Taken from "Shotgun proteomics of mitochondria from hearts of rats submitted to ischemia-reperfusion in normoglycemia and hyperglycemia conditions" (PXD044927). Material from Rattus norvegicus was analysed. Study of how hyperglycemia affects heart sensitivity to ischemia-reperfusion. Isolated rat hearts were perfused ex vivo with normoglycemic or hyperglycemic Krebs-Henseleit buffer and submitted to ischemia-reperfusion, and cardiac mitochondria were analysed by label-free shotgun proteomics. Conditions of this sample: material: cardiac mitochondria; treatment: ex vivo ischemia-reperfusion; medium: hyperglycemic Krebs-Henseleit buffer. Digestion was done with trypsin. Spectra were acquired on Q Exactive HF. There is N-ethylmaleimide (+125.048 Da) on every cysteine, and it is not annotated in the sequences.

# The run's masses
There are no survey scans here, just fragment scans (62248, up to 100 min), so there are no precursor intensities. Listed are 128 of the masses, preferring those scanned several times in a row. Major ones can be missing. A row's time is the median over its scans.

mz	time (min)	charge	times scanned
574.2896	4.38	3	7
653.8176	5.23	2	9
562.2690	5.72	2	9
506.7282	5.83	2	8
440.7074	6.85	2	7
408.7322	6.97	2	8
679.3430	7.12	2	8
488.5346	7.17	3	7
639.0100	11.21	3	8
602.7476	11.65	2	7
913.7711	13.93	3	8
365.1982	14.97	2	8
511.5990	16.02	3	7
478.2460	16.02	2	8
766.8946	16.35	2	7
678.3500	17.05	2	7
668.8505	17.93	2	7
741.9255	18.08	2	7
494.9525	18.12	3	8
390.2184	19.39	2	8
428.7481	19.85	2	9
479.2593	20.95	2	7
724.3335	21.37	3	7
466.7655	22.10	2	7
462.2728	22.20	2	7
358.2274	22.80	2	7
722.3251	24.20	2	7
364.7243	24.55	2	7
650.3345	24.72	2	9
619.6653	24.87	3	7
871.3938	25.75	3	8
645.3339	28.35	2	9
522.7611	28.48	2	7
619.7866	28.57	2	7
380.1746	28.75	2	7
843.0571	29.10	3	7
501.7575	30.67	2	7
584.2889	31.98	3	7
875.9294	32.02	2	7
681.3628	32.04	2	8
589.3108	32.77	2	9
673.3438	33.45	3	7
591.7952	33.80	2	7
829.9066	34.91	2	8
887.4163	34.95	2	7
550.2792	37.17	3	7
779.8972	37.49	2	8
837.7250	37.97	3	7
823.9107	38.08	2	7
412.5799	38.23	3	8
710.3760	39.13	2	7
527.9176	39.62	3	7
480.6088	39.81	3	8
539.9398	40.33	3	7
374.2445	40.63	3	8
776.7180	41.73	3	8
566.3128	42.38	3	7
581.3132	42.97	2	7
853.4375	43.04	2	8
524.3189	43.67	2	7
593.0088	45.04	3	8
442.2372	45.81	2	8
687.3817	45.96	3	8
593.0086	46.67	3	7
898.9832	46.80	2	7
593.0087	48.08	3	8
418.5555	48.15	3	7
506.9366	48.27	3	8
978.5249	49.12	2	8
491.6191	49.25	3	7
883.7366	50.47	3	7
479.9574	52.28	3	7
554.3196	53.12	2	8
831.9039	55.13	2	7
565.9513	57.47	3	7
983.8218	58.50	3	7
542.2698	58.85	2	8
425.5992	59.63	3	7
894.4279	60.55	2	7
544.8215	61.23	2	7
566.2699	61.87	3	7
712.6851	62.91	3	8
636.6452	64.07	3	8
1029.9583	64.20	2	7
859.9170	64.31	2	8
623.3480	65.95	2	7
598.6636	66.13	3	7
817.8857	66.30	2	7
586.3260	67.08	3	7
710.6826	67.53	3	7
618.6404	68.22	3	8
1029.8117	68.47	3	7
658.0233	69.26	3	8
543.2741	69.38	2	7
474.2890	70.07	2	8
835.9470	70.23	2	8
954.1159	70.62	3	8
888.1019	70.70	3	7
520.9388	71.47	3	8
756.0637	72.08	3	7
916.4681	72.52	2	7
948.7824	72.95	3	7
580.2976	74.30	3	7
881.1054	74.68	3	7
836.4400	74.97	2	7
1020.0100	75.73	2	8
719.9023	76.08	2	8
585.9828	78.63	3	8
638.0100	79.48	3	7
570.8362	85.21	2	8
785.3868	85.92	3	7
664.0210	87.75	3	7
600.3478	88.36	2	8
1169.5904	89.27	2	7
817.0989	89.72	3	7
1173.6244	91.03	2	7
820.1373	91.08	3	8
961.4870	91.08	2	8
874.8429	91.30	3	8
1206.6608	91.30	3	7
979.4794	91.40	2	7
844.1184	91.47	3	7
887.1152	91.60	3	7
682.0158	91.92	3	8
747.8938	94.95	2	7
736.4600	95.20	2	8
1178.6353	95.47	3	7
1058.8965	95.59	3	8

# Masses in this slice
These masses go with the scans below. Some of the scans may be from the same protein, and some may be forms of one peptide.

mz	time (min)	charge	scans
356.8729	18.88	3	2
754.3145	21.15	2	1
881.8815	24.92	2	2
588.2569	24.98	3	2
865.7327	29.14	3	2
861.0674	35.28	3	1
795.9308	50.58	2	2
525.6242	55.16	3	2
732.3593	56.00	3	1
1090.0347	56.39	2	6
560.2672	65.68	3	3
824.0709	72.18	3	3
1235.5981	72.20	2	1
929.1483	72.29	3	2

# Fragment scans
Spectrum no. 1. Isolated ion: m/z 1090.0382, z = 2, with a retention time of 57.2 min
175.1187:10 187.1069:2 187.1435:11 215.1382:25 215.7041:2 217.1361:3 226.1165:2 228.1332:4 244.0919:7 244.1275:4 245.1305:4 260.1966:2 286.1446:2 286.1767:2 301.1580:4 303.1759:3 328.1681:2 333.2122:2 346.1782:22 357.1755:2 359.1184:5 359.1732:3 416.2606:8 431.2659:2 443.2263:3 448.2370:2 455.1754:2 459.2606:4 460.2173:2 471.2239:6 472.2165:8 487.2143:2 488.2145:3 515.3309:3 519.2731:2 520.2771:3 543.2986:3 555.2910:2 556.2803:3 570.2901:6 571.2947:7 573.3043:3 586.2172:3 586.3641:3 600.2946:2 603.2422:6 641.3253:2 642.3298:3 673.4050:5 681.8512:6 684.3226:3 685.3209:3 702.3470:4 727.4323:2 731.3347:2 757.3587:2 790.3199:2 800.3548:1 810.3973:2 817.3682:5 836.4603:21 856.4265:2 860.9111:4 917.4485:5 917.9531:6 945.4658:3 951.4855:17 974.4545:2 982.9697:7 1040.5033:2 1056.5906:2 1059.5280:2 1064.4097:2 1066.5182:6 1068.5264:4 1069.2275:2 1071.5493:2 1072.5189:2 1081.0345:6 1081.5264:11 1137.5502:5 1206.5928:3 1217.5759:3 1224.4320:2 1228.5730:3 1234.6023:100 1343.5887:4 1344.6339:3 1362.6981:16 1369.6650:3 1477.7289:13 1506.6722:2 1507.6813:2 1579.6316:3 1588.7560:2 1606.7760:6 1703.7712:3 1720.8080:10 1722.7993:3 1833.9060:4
Peaks accounted for: {"y1 +R": 175.1187, "y2 +Q": 303.1759, "y3 +L": 416.2606, "y4 +V": 515.3309, "y5 +A": 586.3641, "y7 +YS": 836.4603, "y8 +D": 951.4855, "y9 +D": 1066.5182, "y10 +A": 1137.5502, "y11 +P": 1234.6023, "y12 +K": 1362.6981, "y12^2": 681.8512, "y13 +D": 1477.7289, "y14 +E": 1606.7760, "y15 +N": 1720.8080, "y15^2": 860.9111, "y16 +L": 1833.9060, "y16^2": 917.4485, "y17^2 +M": 982.9697, "b2 +TL": 215.1382, "b3 +M": 346.1782, "b4 +L": 459.2606, "b5 +N": 573.3043, "b6 +E": 702.3470, "b7 +D": 817.3682, "b8 +K": 945.4658, "b11 +PAD": 1228.5730, "b13 +DY": 1506.6722, "y11-NH3": 1217.5759, "y14-H2O": 1588.7560, "y15-NH3": 1703.7712, "y17-NH3^2": 974.4545, "b3-H2O": 328.1681, "b5-H2O": 555.2910, "b5-NH3": 556.2803, "b6-NH3": 685.3209, "b7-NH3": 800.3548, "a2": 187.1435, "a4": 431.2659, "p-H2O^2": 1081.0345, "p-NH3^2": 1081.5264, "internal LM-CO": 217.1361, "internal LN": 228.1332, "internal NE": 244.0919, "internal DK": 244.1275, "internal LM": 245.1305, "internal LNE": 357.1755, "internal NED": 359.1184, "internal MLN": 359.1732, "internal NEDK": 487.2143, "internal MLNE": 488.2145, "y16^2 isotope": 917.9531, "b13 isotope": 1507.6813}
First choice: TLMLNEDKPADDYSAVLQR
Conf.: 0.99

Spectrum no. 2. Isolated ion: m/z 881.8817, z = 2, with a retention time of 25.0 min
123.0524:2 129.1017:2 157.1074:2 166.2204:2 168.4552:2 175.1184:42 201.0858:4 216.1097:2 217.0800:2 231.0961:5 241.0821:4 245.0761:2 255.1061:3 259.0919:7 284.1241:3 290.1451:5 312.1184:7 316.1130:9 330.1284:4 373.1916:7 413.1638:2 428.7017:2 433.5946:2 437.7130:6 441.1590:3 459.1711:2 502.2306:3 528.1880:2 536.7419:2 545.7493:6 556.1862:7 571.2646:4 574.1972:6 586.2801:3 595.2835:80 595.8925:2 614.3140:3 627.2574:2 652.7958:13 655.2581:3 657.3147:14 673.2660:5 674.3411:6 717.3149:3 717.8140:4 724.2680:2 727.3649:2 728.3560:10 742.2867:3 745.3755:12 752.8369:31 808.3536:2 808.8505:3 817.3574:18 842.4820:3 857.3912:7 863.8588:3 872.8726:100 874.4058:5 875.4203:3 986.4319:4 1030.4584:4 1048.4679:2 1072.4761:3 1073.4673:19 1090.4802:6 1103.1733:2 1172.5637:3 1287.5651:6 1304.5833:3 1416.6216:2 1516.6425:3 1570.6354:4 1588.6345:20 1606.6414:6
Peaks accounted for: {"y1 +R": 175.1184, "y2 +D": 290.1451, "y5 +PMR": 674.3411, "y6 +A": 745.3755, "y7^2 +E": 437.7130, "y8^2 +E": 502.2306, "y9^2 +S": 545.7493, "y10^2 +V": 595.2835, "y11 +D": 1304.5833, "y11^2": 652.7958, "y12^2 +E": 717.3149, "y13^2 +A": 752.8369, "y14^2 +E": 817.3574, "b2 +EE": 259.0919, "b3 +A": 330.1284, "b4 +E": 459.1711, "b5 +D": 574.1972, "b6 +V": 673.2660, "b14": 1588.6345, "y1-H2O": 157.1074, "y5-NH3": 657.3147, "y6-H2O": 727.3649, "y7-NH3": 857.3912, "y8-NH3": 986.4319, "y9-H2O": 1072.4761, "y9-NH3": 1073.4673, "y9-H2O^2": 536.7419, "y10-H2O^2": 586.2801, "y11-NH3": 1287.5651, "y14-H2O^2": 808.3536, "y14-NH3^2": 808.8505, "b2-H2O": 241.0821, "b3-H2O": 312.1184, "b4-H2O": 441.1590, "b5-H2O": 556.1862, "b6-H2O": 655.2581, "b7-H2O": 742.2867, "b14-H2O": 1570.6354, "a2": 231.0961, "p-H2O^2": 872.8726, "internal EA": 201.0858, "internal SE": 217.0800, "internal ED": 245.0761, "internal AED": 316.1130, "y12^2 isotope": 717.8140}
First choice: EEAEDVSEEAPMRDR
Conf.: 0.99

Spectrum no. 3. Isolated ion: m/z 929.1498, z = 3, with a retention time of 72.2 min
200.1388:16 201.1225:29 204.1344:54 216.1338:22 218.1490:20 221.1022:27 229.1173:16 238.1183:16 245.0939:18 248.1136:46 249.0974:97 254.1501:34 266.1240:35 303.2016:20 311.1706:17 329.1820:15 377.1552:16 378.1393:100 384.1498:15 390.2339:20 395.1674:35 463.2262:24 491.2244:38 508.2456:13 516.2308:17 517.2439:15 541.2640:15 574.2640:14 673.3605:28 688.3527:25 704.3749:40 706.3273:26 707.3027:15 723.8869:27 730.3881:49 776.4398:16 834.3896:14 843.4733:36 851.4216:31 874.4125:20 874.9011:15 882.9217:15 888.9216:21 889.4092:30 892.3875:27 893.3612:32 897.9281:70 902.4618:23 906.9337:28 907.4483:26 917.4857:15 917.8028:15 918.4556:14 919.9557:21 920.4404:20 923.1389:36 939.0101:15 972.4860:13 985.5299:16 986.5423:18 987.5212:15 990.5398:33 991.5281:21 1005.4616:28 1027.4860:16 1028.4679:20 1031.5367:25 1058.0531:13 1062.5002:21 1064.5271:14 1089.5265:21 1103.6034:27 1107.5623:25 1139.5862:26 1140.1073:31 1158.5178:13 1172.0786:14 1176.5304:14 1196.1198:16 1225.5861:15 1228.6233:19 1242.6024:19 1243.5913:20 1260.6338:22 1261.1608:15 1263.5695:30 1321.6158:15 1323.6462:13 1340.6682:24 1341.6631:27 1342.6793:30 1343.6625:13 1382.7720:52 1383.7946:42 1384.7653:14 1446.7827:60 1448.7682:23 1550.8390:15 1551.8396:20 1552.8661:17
Peaks accounted for: {"y2 +GK": 204.1344, "y3 +V": 303.2016, "y4 +S": 390.2339, "y6 +PW": 673.3605, "y7 +G": 730.3881, "y8 +L": 843.4733, "y9 +F": 990.5398, "y10 +L": 1103.6034, "y13 +PM[Oxidation]V": 1446.7827, "y13^2": 723.8869, "y19^2": 1031.5367, "y21^2 +TD": 1139.5862, "y22^2 +I": 1196.1198, "y23^2 +E": 1260.6338, "b2 +QH": 266.1240, "b3 +E": 395.1674, "b4 +I": 508.2456, "y13-CH4SO": 1382.7720, "b2-H2O": 248.1136, "b2-NH3": 249.0974, "b3-H2O": 377.1552, "b3-NH3": 378.1393, "b4-NH3": 491.2244, "b6-H2O": 706.3273, "b6-NH3": 707.3027, "b8-H2O": 892.3875, "b8-NH3": 893.3612, "b9-H2O": 1005.4616, "b12-H2O": 1321.6158, "p-H2O^3": 923.1389, "internal SK": 216.1338, "internal PM[Oxidation]": 245.0939}
First choice: QHEITDGEITSKPM[Oxidation]VLFLGPWSVGK
Conf.: 0.99

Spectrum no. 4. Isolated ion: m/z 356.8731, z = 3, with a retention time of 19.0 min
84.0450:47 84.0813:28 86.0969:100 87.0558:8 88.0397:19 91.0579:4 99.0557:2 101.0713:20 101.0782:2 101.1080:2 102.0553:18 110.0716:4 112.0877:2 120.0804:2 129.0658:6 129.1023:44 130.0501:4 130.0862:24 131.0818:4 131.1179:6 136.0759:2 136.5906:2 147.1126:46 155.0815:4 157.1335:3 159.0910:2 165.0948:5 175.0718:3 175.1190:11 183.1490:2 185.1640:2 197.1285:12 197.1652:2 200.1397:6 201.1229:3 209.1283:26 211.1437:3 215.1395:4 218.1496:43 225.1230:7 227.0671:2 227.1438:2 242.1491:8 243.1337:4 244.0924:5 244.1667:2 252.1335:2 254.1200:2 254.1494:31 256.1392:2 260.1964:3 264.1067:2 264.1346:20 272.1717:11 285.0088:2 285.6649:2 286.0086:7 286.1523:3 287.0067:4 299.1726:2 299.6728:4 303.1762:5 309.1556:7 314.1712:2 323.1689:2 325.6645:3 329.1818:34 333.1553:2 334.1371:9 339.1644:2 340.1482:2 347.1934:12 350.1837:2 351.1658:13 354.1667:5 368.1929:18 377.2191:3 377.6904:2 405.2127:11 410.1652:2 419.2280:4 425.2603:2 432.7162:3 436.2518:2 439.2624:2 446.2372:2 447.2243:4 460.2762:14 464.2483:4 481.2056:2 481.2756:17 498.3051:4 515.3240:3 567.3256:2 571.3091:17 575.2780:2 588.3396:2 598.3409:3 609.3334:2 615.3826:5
Peaks accounted for: {"y1 +K": 147.1126, "y4 +HIT": 498.3051, "b3 +TQV": 329.1818, "b5 +IE": 571.3091, "y1-H2O": 129.1023, "y1-NH3": 130.0862, "y4-NH3": 481.2756, "y5-H2O": 609.3334, "imm E-H2O": 84.0450, "imm K-NH3": 84.0813, "imm L/I": 86.0969, "imm Q": 101.0713, "imm K": 101.1080, "imm E": 102.0553, "imm H": 110.0716}
First choice: TQVIEHITK
Conf.: 0.85
Lower-ranked matches: something else (prob. 0.15)

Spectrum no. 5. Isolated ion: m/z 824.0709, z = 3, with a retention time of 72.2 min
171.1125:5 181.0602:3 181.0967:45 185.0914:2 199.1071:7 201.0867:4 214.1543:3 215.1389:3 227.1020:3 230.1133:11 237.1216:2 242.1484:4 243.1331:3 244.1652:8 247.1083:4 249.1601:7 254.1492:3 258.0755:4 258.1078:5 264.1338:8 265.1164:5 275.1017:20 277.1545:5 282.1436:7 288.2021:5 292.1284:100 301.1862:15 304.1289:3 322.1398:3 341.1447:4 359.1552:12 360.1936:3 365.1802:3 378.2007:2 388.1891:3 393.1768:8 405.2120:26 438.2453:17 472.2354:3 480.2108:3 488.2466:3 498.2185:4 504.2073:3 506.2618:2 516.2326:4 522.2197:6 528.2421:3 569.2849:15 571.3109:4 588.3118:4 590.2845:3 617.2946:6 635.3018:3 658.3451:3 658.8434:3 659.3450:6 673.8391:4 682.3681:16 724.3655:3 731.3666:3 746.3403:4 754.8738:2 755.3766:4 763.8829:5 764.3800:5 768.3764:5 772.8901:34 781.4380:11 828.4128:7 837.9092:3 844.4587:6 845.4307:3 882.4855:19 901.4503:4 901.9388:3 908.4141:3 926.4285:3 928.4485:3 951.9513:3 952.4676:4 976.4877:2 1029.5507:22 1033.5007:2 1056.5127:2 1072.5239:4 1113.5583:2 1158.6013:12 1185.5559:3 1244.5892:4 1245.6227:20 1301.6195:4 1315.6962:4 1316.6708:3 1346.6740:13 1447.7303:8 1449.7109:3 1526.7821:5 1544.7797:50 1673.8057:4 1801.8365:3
Peaks accounted for: {"y2 +PK": 244.1652, "y3 +G": 301.1862, "y4 +H": 438.2453, "y5 +M": 569.2849, "y6 +L": 682.3681, "y7 +V": 781.4380, "y8 +T": 882.4855, "y9 +F": 1029.5507, "y10 +E": 1158.6013, "y11 +S": 1245.6227, "y12 +T": 1346.6740, "y12^2": 673.8391, "y13 +T": 1447.7303, "y13^2": 724.3655, "y14 +P": 1544.7797, "y14^2": 772.8901, "y15 +E": 1673.8057, "y17^2 +GA": 901.4503, "y19^2 +YT": 1033.5007, "b2 +YQ": 292.1284, "b3 +L": 405.2120, "b8": 926.4285, "y14-H2O^2": 763.8829, "y14-NH3^2": 764.3800, "y15-H2O^2": 828.4128, "b2-NH3": 275.1017, "b3-NH3": 388.1891, "b8-H2O": 908.4141, "a2": 264.1338, "internal PT-CO": 171.1125, "internal PT-H2O": 181.0967, "internal PT": 199.1071, "internal AE": 201.0867, "internal QL-CO": 214.1543, "internal EP": 227.1020, "internal TGA": 230.1133, "internal YT-CO": 237.1216, "internal QL": 242.1484, "internal YT-H2O": 247.1083, "internal LY-CO": 249.1601, "internal GAE": 258.1078, "internal YT": 265.1164, "internal LY": 277.1545, "internal YTG-H2O": 304.1289, "internal YTG": 322.1398, "internal TGAE": 359.1552, "internal LYT-H2O": 360.1936, "internal LYT": 378.2007, "internal YTGA": 393.1768, "internal QLYT": 506.2618, "internal PTTSE": 516.2326}
First choice: YQLYTGAEPTTSEFTVLMHGPK
Conf.: 0.99

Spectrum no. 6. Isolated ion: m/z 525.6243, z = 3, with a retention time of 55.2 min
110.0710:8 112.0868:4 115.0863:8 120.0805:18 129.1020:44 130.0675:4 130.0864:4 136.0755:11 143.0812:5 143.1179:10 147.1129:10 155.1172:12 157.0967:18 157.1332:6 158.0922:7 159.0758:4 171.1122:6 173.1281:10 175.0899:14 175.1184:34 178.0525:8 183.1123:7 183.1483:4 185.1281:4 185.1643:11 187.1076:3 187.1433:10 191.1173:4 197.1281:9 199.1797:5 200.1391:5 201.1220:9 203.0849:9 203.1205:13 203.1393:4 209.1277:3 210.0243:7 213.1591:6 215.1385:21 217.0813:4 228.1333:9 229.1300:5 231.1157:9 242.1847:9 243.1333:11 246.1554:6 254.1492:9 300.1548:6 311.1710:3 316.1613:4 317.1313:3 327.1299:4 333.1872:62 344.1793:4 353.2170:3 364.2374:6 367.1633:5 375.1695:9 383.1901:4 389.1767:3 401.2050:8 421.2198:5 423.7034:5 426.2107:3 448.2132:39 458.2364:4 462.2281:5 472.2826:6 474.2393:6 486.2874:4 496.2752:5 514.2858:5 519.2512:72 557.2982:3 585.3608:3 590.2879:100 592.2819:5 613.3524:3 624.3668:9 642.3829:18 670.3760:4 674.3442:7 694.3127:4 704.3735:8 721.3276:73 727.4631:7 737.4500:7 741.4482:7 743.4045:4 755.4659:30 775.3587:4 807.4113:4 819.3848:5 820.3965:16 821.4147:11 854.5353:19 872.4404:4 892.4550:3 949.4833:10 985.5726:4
Peaks accounted for: {"y1 +R": 175.1184, "y2 +A": 246.1554, "y3 +S": 333.1872, "y4 +D": 448.2132, "y5 +A": 519.2512, "y6 +A": 590.2879, "y7 +M": 721.3276, "y8 +V": 820.3965, "b2 +LK": 242.1847, "b5 +TIE": 585.3608, "b6 +G": 642.3829, "b7 +I": 755.4659, "b8 +V": 854.5353, "b9 +M": 985.5726, "y1-NH3": 158.0922, "y2-NH3": 229.1300, "y3-NH3": 316.1613, "y9-H2O^2": 458.2364, "b6-H2O": 624.3668, "b7-H2O": 737.4500, "internal AA-CO": 115.0863, "internal AA": 143.0812, "internal GI-CO": 143.1179, "internal SA": 159.0758, "internal GI": 171.1122, "internal MA-CO": 175.0899, "internal IV-CO": 185.1643, "internal TI-CO": 187.1433, "internal TI-H2O": 197.1281, "internal MA": 203.0849, "internal VM-CO": 203.1205, "internal IV": 213.1591, "internal TI": 215.1385, "internal VM": 231.1157, "internal IE": 243.1333, "internal IEG": 300.1548, "internal TIE": 344.1793, "internal TIEG": 401.2050, "imm R-NH3": 112.0868}
First choice: LKTIEGIVMAADSAR
Conf.: 0.98
Looks chimeric with: VGAFTVVCK, 2+, precursor 524.78. Ions: y1 147.1129, b2 157.0967, b3 228.1333, y2 375.1695, y3 474.2393, y6 821.4147, y7 892.4550, y8 949.4833

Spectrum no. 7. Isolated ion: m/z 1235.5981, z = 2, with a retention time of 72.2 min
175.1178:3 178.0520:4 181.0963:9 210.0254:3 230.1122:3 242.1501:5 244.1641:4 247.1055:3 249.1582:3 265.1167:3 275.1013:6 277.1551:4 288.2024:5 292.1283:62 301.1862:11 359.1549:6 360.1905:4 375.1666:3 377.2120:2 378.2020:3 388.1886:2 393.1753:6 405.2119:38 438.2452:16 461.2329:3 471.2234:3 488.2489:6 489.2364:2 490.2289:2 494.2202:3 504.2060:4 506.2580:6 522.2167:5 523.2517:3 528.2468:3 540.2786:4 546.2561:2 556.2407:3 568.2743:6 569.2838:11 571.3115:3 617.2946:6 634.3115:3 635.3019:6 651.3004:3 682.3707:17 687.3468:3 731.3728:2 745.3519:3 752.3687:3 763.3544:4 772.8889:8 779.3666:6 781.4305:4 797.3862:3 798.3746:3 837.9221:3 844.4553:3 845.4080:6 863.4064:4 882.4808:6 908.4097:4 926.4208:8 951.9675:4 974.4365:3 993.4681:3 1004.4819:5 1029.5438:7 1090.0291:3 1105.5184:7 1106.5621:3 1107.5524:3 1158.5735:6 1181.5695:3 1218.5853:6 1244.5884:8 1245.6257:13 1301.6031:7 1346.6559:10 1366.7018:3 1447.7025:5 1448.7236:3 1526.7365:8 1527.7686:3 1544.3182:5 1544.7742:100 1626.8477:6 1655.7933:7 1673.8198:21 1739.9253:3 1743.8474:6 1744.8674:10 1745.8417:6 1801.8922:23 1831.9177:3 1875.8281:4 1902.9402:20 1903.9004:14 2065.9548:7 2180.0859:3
Same neutral mass as scan 5, in a different charge state and at about the same time. Recurring here: scan 5's y8, y9, y11, y12, y13, y14, y14^2 and y15.
Peaks accounted for: {"y2 +PK": 244.1641, "y3 +G": 301.1862, "y4 +H": 438.2452, "y5 +M": 569.2838, "y6 +L": 682.3707, "y7 +V": 781.4305, "y8 +T": 882.4808, "y9 +F": 1029.5438, "y11 +SE": 1245.6257, "y12 +T": 1346.6559, "y13 +T": 1447.7025, "y14 +P": 1544.7742, "y14^2": 772.8889, "y15 +E": 1673.8198, "y16 +A": 1744.8674, "y17 +G": 1801.8922, "y18 +T": 1902.9402, "y18^2": 951.9675, "y19 +Y": 2065.9548, "y20^2 +L": 1090.0291, "b2 +YQ": 292.1283, "b3 +L": 405.2119, "b4 +Y": 568.2743, "b7 +TGA": 797.3862, "b8 +E": 926.4208, "y14-NH3": 1527.7686, "y15-H2O": 1655.7933, "b2-NH3": 275.1013, "b3-NH3": 388.1886, "b7-H2O": 779.3666, "b8-H2O": 908.4097, "b20-NH3^2": 1105.5184, "a3": 377.2120, "a4": 540.2786, "internal TGA": 230.1122, "internal QL": 242.1501, "internal YT-H2O": 247.1055, "internal LY-CO": 249.1582, "internal YT": 265.1167, "internal LY": 277.1551, "internal TGAE": 359.1549, "internal LYT-H2O": 360.1905, "internal LYT": 378.2020, "internal YTGA": 393.1753, "internal QLYT": 506.2580}
First choice: YQLYTGAEPTTSEFTVLMHGPK
Conf.: 0.99

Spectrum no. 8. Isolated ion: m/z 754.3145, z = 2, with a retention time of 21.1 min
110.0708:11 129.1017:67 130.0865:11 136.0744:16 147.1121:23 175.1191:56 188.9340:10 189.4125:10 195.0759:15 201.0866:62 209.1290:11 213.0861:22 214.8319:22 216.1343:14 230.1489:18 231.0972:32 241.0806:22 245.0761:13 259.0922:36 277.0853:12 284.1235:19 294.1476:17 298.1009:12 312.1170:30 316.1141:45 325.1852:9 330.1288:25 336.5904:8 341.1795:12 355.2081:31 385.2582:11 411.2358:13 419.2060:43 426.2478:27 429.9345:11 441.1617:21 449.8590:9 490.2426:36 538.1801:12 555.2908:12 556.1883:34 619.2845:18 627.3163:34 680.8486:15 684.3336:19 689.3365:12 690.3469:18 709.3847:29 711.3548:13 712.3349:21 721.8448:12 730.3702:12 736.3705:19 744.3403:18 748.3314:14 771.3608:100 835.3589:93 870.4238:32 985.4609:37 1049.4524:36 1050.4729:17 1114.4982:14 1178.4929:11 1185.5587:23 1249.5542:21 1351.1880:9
Against scan 2, the neutral mass is about 255.13 Da lighter. Recurring here: scan 2's b2, b3 and y1. Shifted by that mass: scan 2's y5 to 419.2060 (y3 here), y6 to 490.2426 (y4 here), y11 to 1049.4524 (y9 here).
Peaks accounted for: {"y1 +R": 175.1191, "y3 +PM[Oxidation]": 419.2060, "y4 +A": 490.2426, "y5 +E": 619.2845, "y6 +E": 748.3314, "y7 +S": 835.3589, "y9 +DV": 1049.4524, "y10 +E": 1178.4929, "b2 +EE": 259.0922, "b3 +A": 330.1288, "y3-CH4SO": 355.2081, "y4-CH4SO": 426.2478, "y5-CH4SO": 555.2908, "y6-CH4SO": 684.3336, "y7-CH4SO": 771.3608, "y8-CH4SO": 870.4238, "y9-CH4SO": 985.4609, "y10-CH4SO": 1114.4982, "b2-H2O": 241.0806, "b3-H2O": 312.1170, "b4-H2O": 441.1617, "b5-H2O": 556.1883, "a2": 231.0972, "internal AED-H2O": 298.1009, "internal AED": 316.1141}
First choice: EEAEDVSEEAPM[Oxidation]R
Conf.: 0.98

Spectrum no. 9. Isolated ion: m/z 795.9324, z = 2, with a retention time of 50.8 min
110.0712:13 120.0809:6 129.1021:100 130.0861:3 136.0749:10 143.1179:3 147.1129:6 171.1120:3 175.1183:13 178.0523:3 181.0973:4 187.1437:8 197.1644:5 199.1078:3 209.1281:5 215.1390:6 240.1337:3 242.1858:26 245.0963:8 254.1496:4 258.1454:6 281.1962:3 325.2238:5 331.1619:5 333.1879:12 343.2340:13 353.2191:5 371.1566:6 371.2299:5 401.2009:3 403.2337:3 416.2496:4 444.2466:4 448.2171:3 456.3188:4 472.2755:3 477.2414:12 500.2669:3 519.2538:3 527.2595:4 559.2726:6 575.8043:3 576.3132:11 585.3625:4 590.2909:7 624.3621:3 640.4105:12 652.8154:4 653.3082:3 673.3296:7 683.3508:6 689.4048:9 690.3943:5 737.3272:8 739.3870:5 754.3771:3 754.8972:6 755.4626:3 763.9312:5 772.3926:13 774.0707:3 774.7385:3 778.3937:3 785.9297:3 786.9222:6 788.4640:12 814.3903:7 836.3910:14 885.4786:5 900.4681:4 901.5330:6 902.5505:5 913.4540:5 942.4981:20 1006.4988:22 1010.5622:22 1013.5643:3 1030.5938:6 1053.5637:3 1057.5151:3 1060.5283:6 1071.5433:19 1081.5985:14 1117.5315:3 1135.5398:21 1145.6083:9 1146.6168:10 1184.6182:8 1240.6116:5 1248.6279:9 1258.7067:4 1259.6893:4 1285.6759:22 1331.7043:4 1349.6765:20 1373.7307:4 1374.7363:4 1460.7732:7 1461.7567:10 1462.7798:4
Relative to scan 6, this peptide measures about 16.00 Da heavier. Shared peaks include that scan's b2, b5, b7, y1, y3, y4, y5 and y6. Shifted by that mass: scan 6's y7 to 737.3272, y8 to 836.3910.
Peaks accounted for: {"y1 +R": 175.1183, "y3 +SA": 333.1879, "y4 +D": 448.2171, "y5 +A": 519.2538, "y6 +A": 590.2909, "y7 +M[Oxidation]": 737.3272, "y8 +V": 836.3910, "y10 +GI": 1006.4988, "y11 +E": 1135.5398, "y12 +I": 1248.6279, "y13 +T": 1349.6765, "y14^2 +K": 739.3870, "b2 +LK": 242.1858, "b3 +T": 343.2340, "b4 +I": 456.3188, "b5 +E": 585.3625, "b7 +GI": 755.4626, "y7-CH4SO": 673.3296, "y8-CH4SO": 772.3926, "y9-CH4SO": 885.4786, "y10-CH4SO": 942.4981, "y11-CH4SO": 1071.5433, "y11-H2O": 1117.5315, "y11-H2O^2": 559.2726, "y13-CH4SO": 1285.6759, "b3-H2O": 325.2238, "b6-H2O": 624.3621, "p-CH4SO^2": 763.9312, "p-H2O^2": 786.9222, "internal TIEG": 401.2009, "internal KTIE": 472.2755}
First choice: LKTIEGIVM[Oxidation]AADSAR
Conf.: 0.99

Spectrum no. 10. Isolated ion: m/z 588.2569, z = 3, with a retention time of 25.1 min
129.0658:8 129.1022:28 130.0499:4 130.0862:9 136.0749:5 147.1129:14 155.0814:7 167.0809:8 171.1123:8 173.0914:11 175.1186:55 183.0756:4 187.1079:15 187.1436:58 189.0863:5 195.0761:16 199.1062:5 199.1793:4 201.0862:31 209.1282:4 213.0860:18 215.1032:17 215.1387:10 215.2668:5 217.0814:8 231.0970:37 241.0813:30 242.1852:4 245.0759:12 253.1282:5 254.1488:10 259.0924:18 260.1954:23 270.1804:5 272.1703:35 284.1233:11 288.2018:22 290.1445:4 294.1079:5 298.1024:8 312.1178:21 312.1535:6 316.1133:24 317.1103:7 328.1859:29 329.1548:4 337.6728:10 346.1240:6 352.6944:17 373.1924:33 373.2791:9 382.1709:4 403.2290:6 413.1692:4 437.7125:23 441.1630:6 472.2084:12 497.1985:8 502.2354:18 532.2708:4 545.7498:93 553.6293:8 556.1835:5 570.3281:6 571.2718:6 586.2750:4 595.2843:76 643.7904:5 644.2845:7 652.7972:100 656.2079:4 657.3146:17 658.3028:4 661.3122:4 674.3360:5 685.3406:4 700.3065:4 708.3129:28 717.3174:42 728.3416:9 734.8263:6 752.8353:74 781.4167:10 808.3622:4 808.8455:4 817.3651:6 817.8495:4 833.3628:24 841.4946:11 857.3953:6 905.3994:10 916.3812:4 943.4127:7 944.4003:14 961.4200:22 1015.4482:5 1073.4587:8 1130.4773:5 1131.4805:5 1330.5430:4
The same neutral mass as scan 2, in a different charge state and at about the same time. Recurring here: that scan's y7^2, y8^2, y9^2, y10^2, y11^2, y12^2, y13^2 and y14^2.
Peaks accounted for: {"y1 +R": 175.1186, "y2 +D": 290.1445, "y5 +PMR": 674.3360, "y5^2": 337.6728, "y6^2 +A": 373.1924, "y7^2 +E": 437.7125, "y8^2 +E": 502.2354, "y9^2 +S": 545.7498, "y10^2 +V": 595.2843, "y11^2 +D": 652.7972, "y12^2 +E": 717.3174, "y13^2 +A": 752.8353, "y14^2 +E": 817.3651, "b2 +EE": 259.0924, "y5-NH3": 657.3146, "y6-NH3": 728.3416, "y7-NH3": 857.3953, "y9-NH3": 1073.4587, "y10-H2O^2": 586.2750, "y11-H2O^2": 643.7904, "y11-NH3^2": 644.2845, "y12-H2O^2": 708.3129, "y14-NH3^2": 808.8455, "b2-H2O": 241.0813, "b3-H2O": 312.1178, "b4-H2O": 441.1630, "b5-H2O": 556.1835, "a2": 231.0970, "internal EA-CO": 173.0914, "internal EA-H2O": 183.0756, "internal VS": 187.1079, "internal SE-CO": 189.0863, "internal EA": 201.0862, "internal DV": 215.1032, "internal SE": 217.0814, "internal ED": 245.0759, "internal AED-H2O": 298.1024, "internal AED": 316.1133, "internal SEE": 346.1240}
First choice: EEAEDVSEEAPMRDR
Conf.: 0.99

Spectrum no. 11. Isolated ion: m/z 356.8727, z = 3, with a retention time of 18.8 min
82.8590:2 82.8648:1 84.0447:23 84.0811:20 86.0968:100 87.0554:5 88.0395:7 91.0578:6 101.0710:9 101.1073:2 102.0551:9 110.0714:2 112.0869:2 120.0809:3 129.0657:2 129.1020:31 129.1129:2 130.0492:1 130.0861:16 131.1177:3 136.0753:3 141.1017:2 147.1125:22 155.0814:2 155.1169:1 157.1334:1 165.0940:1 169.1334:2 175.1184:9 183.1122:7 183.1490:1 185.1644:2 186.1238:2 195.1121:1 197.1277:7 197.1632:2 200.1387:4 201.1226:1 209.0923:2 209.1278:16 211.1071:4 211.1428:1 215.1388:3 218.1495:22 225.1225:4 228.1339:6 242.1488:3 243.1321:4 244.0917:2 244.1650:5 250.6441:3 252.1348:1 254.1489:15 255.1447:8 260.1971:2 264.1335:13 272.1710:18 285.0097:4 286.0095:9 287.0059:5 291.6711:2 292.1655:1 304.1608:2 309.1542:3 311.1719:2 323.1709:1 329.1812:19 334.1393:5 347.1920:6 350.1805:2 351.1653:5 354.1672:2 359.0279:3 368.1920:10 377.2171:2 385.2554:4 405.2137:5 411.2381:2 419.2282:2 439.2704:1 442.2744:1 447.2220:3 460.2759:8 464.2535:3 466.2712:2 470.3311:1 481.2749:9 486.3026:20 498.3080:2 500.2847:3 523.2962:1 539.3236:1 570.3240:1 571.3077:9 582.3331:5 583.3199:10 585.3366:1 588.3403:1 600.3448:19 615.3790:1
Peaks accounted for: {"y1 +K": 147.1125, "y4 +HIT": 498.3080, "b3 +TQV": 329.1812, "b5 +IE": 571.3077, "y1-H2O": 129.1020, "y1-NH3": 130.0861, "y4-NH3": 481.2749, "b3-H2O": 311.1719, "imm E-H2O": 84.0447, "imm K-NH3": 84.0811, "imm L/I": 86.0968, "imm Q": 101.0710, "imm K": 101.1073, "imm E": 102.0551, "imm H": 110.0714}
First choice: TQVIEHITK
Conf.: 0.45
Lower-ranked matches: something else (prob. 0.55)

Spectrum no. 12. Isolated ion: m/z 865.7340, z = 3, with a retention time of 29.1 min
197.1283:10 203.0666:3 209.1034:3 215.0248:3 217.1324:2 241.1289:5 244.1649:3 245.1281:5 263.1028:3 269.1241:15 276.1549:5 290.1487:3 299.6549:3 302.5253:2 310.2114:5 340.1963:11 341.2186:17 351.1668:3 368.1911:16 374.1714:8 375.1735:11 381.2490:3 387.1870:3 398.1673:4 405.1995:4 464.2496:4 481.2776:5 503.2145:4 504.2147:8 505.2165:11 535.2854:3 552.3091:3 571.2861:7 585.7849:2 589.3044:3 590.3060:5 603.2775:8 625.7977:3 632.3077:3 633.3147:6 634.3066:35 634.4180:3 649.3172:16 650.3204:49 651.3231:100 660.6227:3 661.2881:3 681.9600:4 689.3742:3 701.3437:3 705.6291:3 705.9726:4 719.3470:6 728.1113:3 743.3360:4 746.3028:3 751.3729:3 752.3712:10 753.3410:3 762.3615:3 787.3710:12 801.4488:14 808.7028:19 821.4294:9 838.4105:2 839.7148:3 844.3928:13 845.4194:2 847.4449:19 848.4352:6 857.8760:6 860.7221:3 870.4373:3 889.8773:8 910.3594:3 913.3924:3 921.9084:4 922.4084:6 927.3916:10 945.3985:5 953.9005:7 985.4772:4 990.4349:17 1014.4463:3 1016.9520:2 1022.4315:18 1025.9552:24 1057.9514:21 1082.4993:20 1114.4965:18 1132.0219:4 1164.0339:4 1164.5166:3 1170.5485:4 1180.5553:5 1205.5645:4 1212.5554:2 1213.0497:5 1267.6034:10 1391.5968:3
Peaks accounted for: {"y2 +DR": 290.1487, "y10": 1205.5645, "y10^2": 603.2775, "y15^2": 889.8773, "y16^2 +Q": 953.9005, "y17^2 +H": 1022.4315, "y18^2 +A": 1057.9514, "y19^2 +I": 1114.4965, "y20^2 +V": 1164.0339, "y21^2 +P": 1212.5554, "y21^3": 808.7028, "b3 +GNP": 269.1241, "b4 +V": 368.1911, "b5 +I": 481.2776, "b6 +A": 552.3091, "b7 +H": 689.3742, "y10-CH4SO^2": 571.2861, "y15-CH4SO^2": 857.8760, "y16-CH4SO^2": 921.9084, "y16-NH3^2": 945.3985, "y17-CH4SO^2": 990.4349, "y18-CH4SO^2": 1025.9552, "y19-CH4SO^2": 1082.4993, "y21-CH4SO^2": 1180.5553, "b4-NH3": 351.1668, "b5-NH3": 464.2496, "b6-NH3": 535.2854, "b16-H2O^2": 844.3928, "a3": 241.1289, "a4": 340.1963, "internal PVI": 310.2114, "internal PVIA": 381.2490, "y16-CH4SO^2 isotope": 922.4084, "y21^2 isotope": 1213.0497}
First choice: GNPVIAHQEEAEDVSEEAPM[Oxidation]RDR
Conf.: 0.90
Looks chimeric with: SDFDPGQDTYQHPPK, 2+, precursor 866.38. Ions: b2 203.0666, y2 244.1649, y3 341.2186, y8 985.4772, y10 1170.5485, y11 1267.6034

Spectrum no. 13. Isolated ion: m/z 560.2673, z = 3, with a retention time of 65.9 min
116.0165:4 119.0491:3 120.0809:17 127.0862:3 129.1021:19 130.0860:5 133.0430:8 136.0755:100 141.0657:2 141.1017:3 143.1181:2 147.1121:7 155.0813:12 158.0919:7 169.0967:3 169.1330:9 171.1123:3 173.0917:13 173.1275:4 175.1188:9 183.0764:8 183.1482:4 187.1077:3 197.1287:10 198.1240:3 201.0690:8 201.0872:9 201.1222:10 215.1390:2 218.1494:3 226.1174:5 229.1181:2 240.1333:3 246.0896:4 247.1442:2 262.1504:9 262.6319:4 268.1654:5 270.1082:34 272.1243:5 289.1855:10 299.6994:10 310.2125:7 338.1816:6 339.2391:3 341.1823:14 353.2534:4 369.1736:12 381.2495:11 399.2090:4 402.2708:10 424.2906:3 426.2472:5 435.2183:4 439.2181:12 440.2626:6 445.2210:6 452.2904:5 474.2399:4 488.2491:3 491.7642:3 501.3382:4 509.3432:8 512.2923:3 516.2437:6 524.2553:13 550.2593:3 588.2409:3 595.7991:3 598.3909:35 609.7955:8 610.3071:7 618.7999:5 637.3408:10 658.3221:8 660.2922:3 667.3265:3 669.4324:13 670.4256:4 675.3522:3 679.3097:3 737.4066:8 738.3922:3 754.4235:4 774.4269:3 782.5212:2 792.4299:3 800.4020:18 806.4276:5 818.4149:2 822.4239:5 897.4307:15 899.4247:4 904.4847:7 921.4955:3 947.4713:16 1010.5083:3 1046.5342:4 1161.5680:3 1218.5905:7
Peaks accounted for: none made
First choice: no peptide assigned

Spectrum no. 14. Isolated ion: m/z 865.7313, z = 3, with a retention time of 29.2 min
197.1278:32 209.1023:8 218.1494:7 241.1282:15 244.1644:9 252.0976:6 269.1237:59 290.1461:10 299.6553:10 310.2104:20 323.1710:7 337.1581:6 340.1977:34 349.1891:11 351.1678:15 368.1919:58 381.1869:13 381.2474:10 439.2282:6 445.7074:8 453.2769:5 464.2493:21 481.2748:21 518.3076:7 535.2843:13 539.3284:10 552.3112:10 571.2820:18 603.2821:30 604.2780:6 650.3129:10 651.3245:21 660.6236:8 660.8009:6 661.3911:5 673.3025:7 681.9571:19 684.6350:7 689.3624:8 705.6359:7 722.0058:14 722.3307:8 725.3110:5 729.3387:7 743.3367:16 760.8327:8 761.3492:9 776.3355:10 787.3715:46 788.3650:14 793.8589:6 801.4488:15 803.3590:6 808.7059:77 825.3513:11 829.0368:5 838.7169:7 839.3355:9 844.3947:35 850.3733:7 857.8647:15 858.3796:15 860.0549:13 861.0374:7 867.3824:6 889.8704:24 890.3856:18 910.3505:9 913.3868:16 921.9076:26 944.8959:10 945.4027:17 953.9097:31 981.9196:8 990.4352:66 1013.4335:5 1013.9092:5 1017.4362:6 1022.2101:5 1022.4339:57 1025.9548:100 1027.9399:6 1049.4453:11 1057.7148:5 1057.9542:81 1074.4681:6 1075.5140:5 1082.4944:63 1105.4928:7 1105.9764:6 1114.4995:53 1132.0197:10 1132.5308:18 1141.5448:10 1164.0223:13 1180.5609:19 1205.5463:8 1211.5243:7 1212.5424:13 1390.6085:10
The same precursor as scan 12 and at about the same time. Recurring here: scan 12's y15^2, y16^2, y17^2, y18^2, y19^2, y20^2, y21^2 and y21^3.
Peaks accounted for: {"y2 +DR": 290.1461, "y6^2": 381.1869, "y7^2 +E": 445.7074, "y10 +VSE": 1205.5463, "y10^2": 603.2821, "y11^2 +D": 660.8009, "y12^2 +E": 725.3110, "y13^2 +A": 760.8327, "y14^2 +E": 825.3513, "y15^2 +E": 889.8704, "y16^2 +Q": 953.9097, "y17^2 +H": 1022.4339, "y18^2 +A": 1057.9542, "y19^2 +I": 1114.4995, "y20^2 +V": 1164.0223, "y21^2 +P": 1212.5424, "y21^3": 808.7059, "b3 +GNP": 269.1237, "b4 +V": 368.1919, "b5 +I": 481.2748, "b6 +A": 552.3112, "b7 +H": 689.3624, "b10 +QEE": 1075.5140, "b13 +AED": 1390.6085, "y5-NH3": 673.3025, "y5-NH3^2": 337.1581, "y6-CH4SO^2": 349.1891, "y10-CH4SO^2": 571.2820, "y16-CH4SO^2": 921.9076, "y16-NH3^2": 945.4027, "y17-CH4SO^2": 990.4352, "y17-H2O^2": 1013.4335, "y17-NH3^2": 1013.9092, "y18-CH4SO^2": 1025.9548, "y18-NH3^2": 1049.4453, "y19-CH4SO^2": 1082.4944, "y19-H2O^2": 1105.4928, "y19-NH3^2": 1105.9764, "y21-CH4SO^2": 1180.5609, "b3-NH3": 252.0976, "b4-NH3": 351.1678, "b5-NH3": 464.2493, "b6-NH3": 535.2843, "b16-H2O^2": 844.3947, "b18-NH3^2": 944.8959, "a3": 241.1282, "a4": 340.1977, "a5": 453.2769, "p-NH3^3": 860.0549, "internal PV": 197.1278, "internal AH": 209.1023, "internal PVI": 310.2104, "internal PVIA": 381.2474, "internal PVIAH": 518.3076}
First choice: GNPVIAHQEEAEDVSEEAPM[Oxidation]RDR
Conf.: 0.99

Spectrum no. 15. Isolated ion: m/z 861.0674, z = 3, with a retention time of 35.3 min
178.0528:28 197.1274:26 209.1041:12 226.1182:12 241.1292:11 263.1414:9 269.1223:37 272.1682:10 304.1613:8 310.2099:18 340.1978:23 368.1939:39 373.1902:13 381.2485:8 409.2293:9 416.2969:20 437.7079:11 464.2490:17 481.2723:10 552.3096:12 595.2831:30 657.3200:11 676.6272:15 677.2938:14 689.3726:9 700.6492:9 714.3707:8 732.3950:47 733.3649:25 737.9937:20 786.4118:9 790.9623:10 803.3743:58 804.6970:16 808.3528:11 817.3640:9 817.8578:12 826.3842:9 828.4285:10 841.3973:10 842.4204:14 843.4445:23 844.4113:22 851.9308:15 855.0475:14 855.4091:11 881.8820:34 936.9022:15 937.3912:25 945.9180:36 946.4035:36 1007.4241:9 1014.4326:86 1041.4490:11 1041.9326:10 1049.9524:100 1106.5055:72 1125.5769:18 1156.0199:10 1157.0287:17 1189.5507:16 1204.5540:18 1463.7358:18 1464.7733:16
Peaks accounted for: {"y6^2": 373.1902, "y7^2 +E": 437.7079, "y10 +VSE": 1189.5507, "y10^2": 595.2831, "y14^2": 817.3640, "y15^2 +E": 881.8820, "y16^2 +Q": 945.9180, "y17^2 +H": 1014.4326, "y18^2 +A": 1049.9524, "y19^2 +I": 1106.5055, "y20^2 +V": 1156.0199, "y21^2 +P": 1204.5540, "y21^3": 803.3743, "b3 +GNP": 269.1223, "b4 +V": 368.1939, "b5 +I": 481.2723, "b6 +A": 552.3096, "b7 +H": 689.3726, "y5-NH3": 657.3200, "y14-H2O^2": 808.3528, "y16-H2O^2": 936.9022, "y16-NH3^2": 937.3912, "y18-NH3^2": 1041.4490, "b5-NH3": 464.2490, "a3": 241.1292, "a4": 340.1978, "internal PV": 197.1274, "internal AH": 209.1041, "internal PVI": 310.2099, "internal PVIA": 381.2485}
First choice: GNPVIAHQEEAEDVSEEAPMRDR picked at isotope +2
Conf.: 0.99

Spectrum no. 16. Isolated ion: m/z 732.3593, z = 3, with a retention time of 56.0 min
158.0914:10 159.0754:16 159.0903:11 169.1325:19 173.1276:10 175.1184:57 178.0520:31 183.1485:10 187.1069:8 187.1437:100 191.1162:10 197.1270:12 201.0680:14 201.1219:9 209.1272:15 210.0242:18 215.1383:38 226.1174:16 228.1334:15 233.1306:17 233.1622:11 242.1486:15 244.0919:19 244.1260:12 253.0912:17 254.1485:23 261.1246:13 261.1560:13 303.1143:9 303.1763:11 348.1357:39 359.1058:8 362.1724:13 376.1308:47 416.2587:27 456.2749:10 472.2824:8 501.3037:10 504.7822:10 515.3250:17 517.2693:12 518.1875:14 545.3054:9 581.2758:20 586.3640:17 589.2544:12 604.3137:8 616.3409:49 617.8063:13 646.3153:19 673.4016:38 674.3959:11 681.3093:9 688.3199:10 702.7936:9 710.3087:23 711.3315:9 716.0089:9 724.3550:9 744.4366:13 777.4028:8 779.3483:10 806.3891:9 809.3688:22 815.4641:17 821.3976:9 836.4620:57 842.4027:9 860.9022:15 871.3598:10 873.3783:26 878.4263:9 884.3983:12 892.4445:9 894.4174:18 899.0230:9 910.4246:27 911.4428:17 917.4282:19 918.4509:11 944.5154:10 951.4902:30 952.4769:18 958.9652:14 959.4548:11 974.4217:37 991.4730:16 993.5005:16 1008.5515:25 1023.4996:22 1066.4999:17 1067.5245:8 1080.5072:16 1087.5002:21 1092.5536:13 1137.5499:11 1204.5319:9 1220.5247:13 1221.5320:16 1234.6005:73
Against scan 1, the neutral mass is about 15.99 Da heavier. Shared peaks include that scan's y4, y5, y7, y8, y9, y10, y11 and y15^2. Moved by the same mass: scan 1's b3 to 362.1724.
Peaks accounted for: {"y1 +R": 175.1184, "y2 +Q": 303.1763, "y3 +L": 416.2587, "y4 +V": 515.3250, "y5 +A": 586.3640, "y6 +S": 673.4016, "y7 +Y": 836.4620, "y8 +D": 951.4902, "y9 +D": 1066.4999, "y10 +A": 1137.5499, "y11 +P": 1234.6005, "y11^2": 617.8063, "y15^2": 860.9022, "b2 +TL": 215.1383, "b3 +M[Oxidation]": 362.1724, "y1-NH3": 158.0914, "b2-H2O": 197.1270, "a2": 187.1437}
First choice: TLM[Oxidation]LNEDKPADDYSAVLQR
Conf.: 0.99
Looks chimeric with: FCLTYEASM[Oxidation]TR, 2+, precursor 731.82. Ions: b2 376.1308, y6 710.3087, y7 873.3783, y8 974.4217, y9 1087.5002

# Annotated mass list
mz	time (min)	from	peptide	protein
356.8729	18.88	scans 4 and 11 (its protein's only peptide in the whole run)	TQVIEHITK	Hivep3 (rests on one peptide)
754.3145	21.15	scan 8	EEAEDVSEEAPM[Oxidation]R	Srl
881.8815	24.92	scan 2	EEAEDVSEEAPMRDR	Srl
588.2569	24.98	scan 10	EEAEDVSEEAPMRDR	Srl
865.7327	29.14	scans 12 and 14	GNPVIAHQEEAEDVSEEAPM[Oxidation]RDR	Srl
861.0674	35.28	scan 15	GNPVIAHQEEAEDVSEEAPMRDR picked at isotope +2	Srl
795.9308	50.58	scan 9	LKTIEGIVM[Oxidation]AADSAR	Srl
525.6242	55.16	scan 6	LKTIEGIVMAADSAR	Srl
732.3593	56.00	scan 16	TLM[Oxidation]LNEDKPADDYSAVLQR	Srl
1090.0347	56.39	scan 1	TLMLNEDKPADDYSAVLQR	Srl
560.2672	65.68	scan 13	unknown	-
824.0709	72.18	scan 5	YQLYTGAEPTTSEFTVLMHGPK	Srl
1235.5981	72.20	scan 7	YQLYTGAEPTTSEFTVLMHGPK	Srl
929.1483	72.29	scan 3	QHEITDGEITSKPM[Oxidation]VLFLGPWSVGK	Srl

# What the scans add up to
- Scans 1, 2, 3, 5, 6, 7, 8, 9, 10, 12, 14, 15 and 16: 7 peptides of Sarcalumenin (Srl, F1LWG8). These scans cover residues 444-466, 472-490, 513-537 and 552-588 of its 904 residues.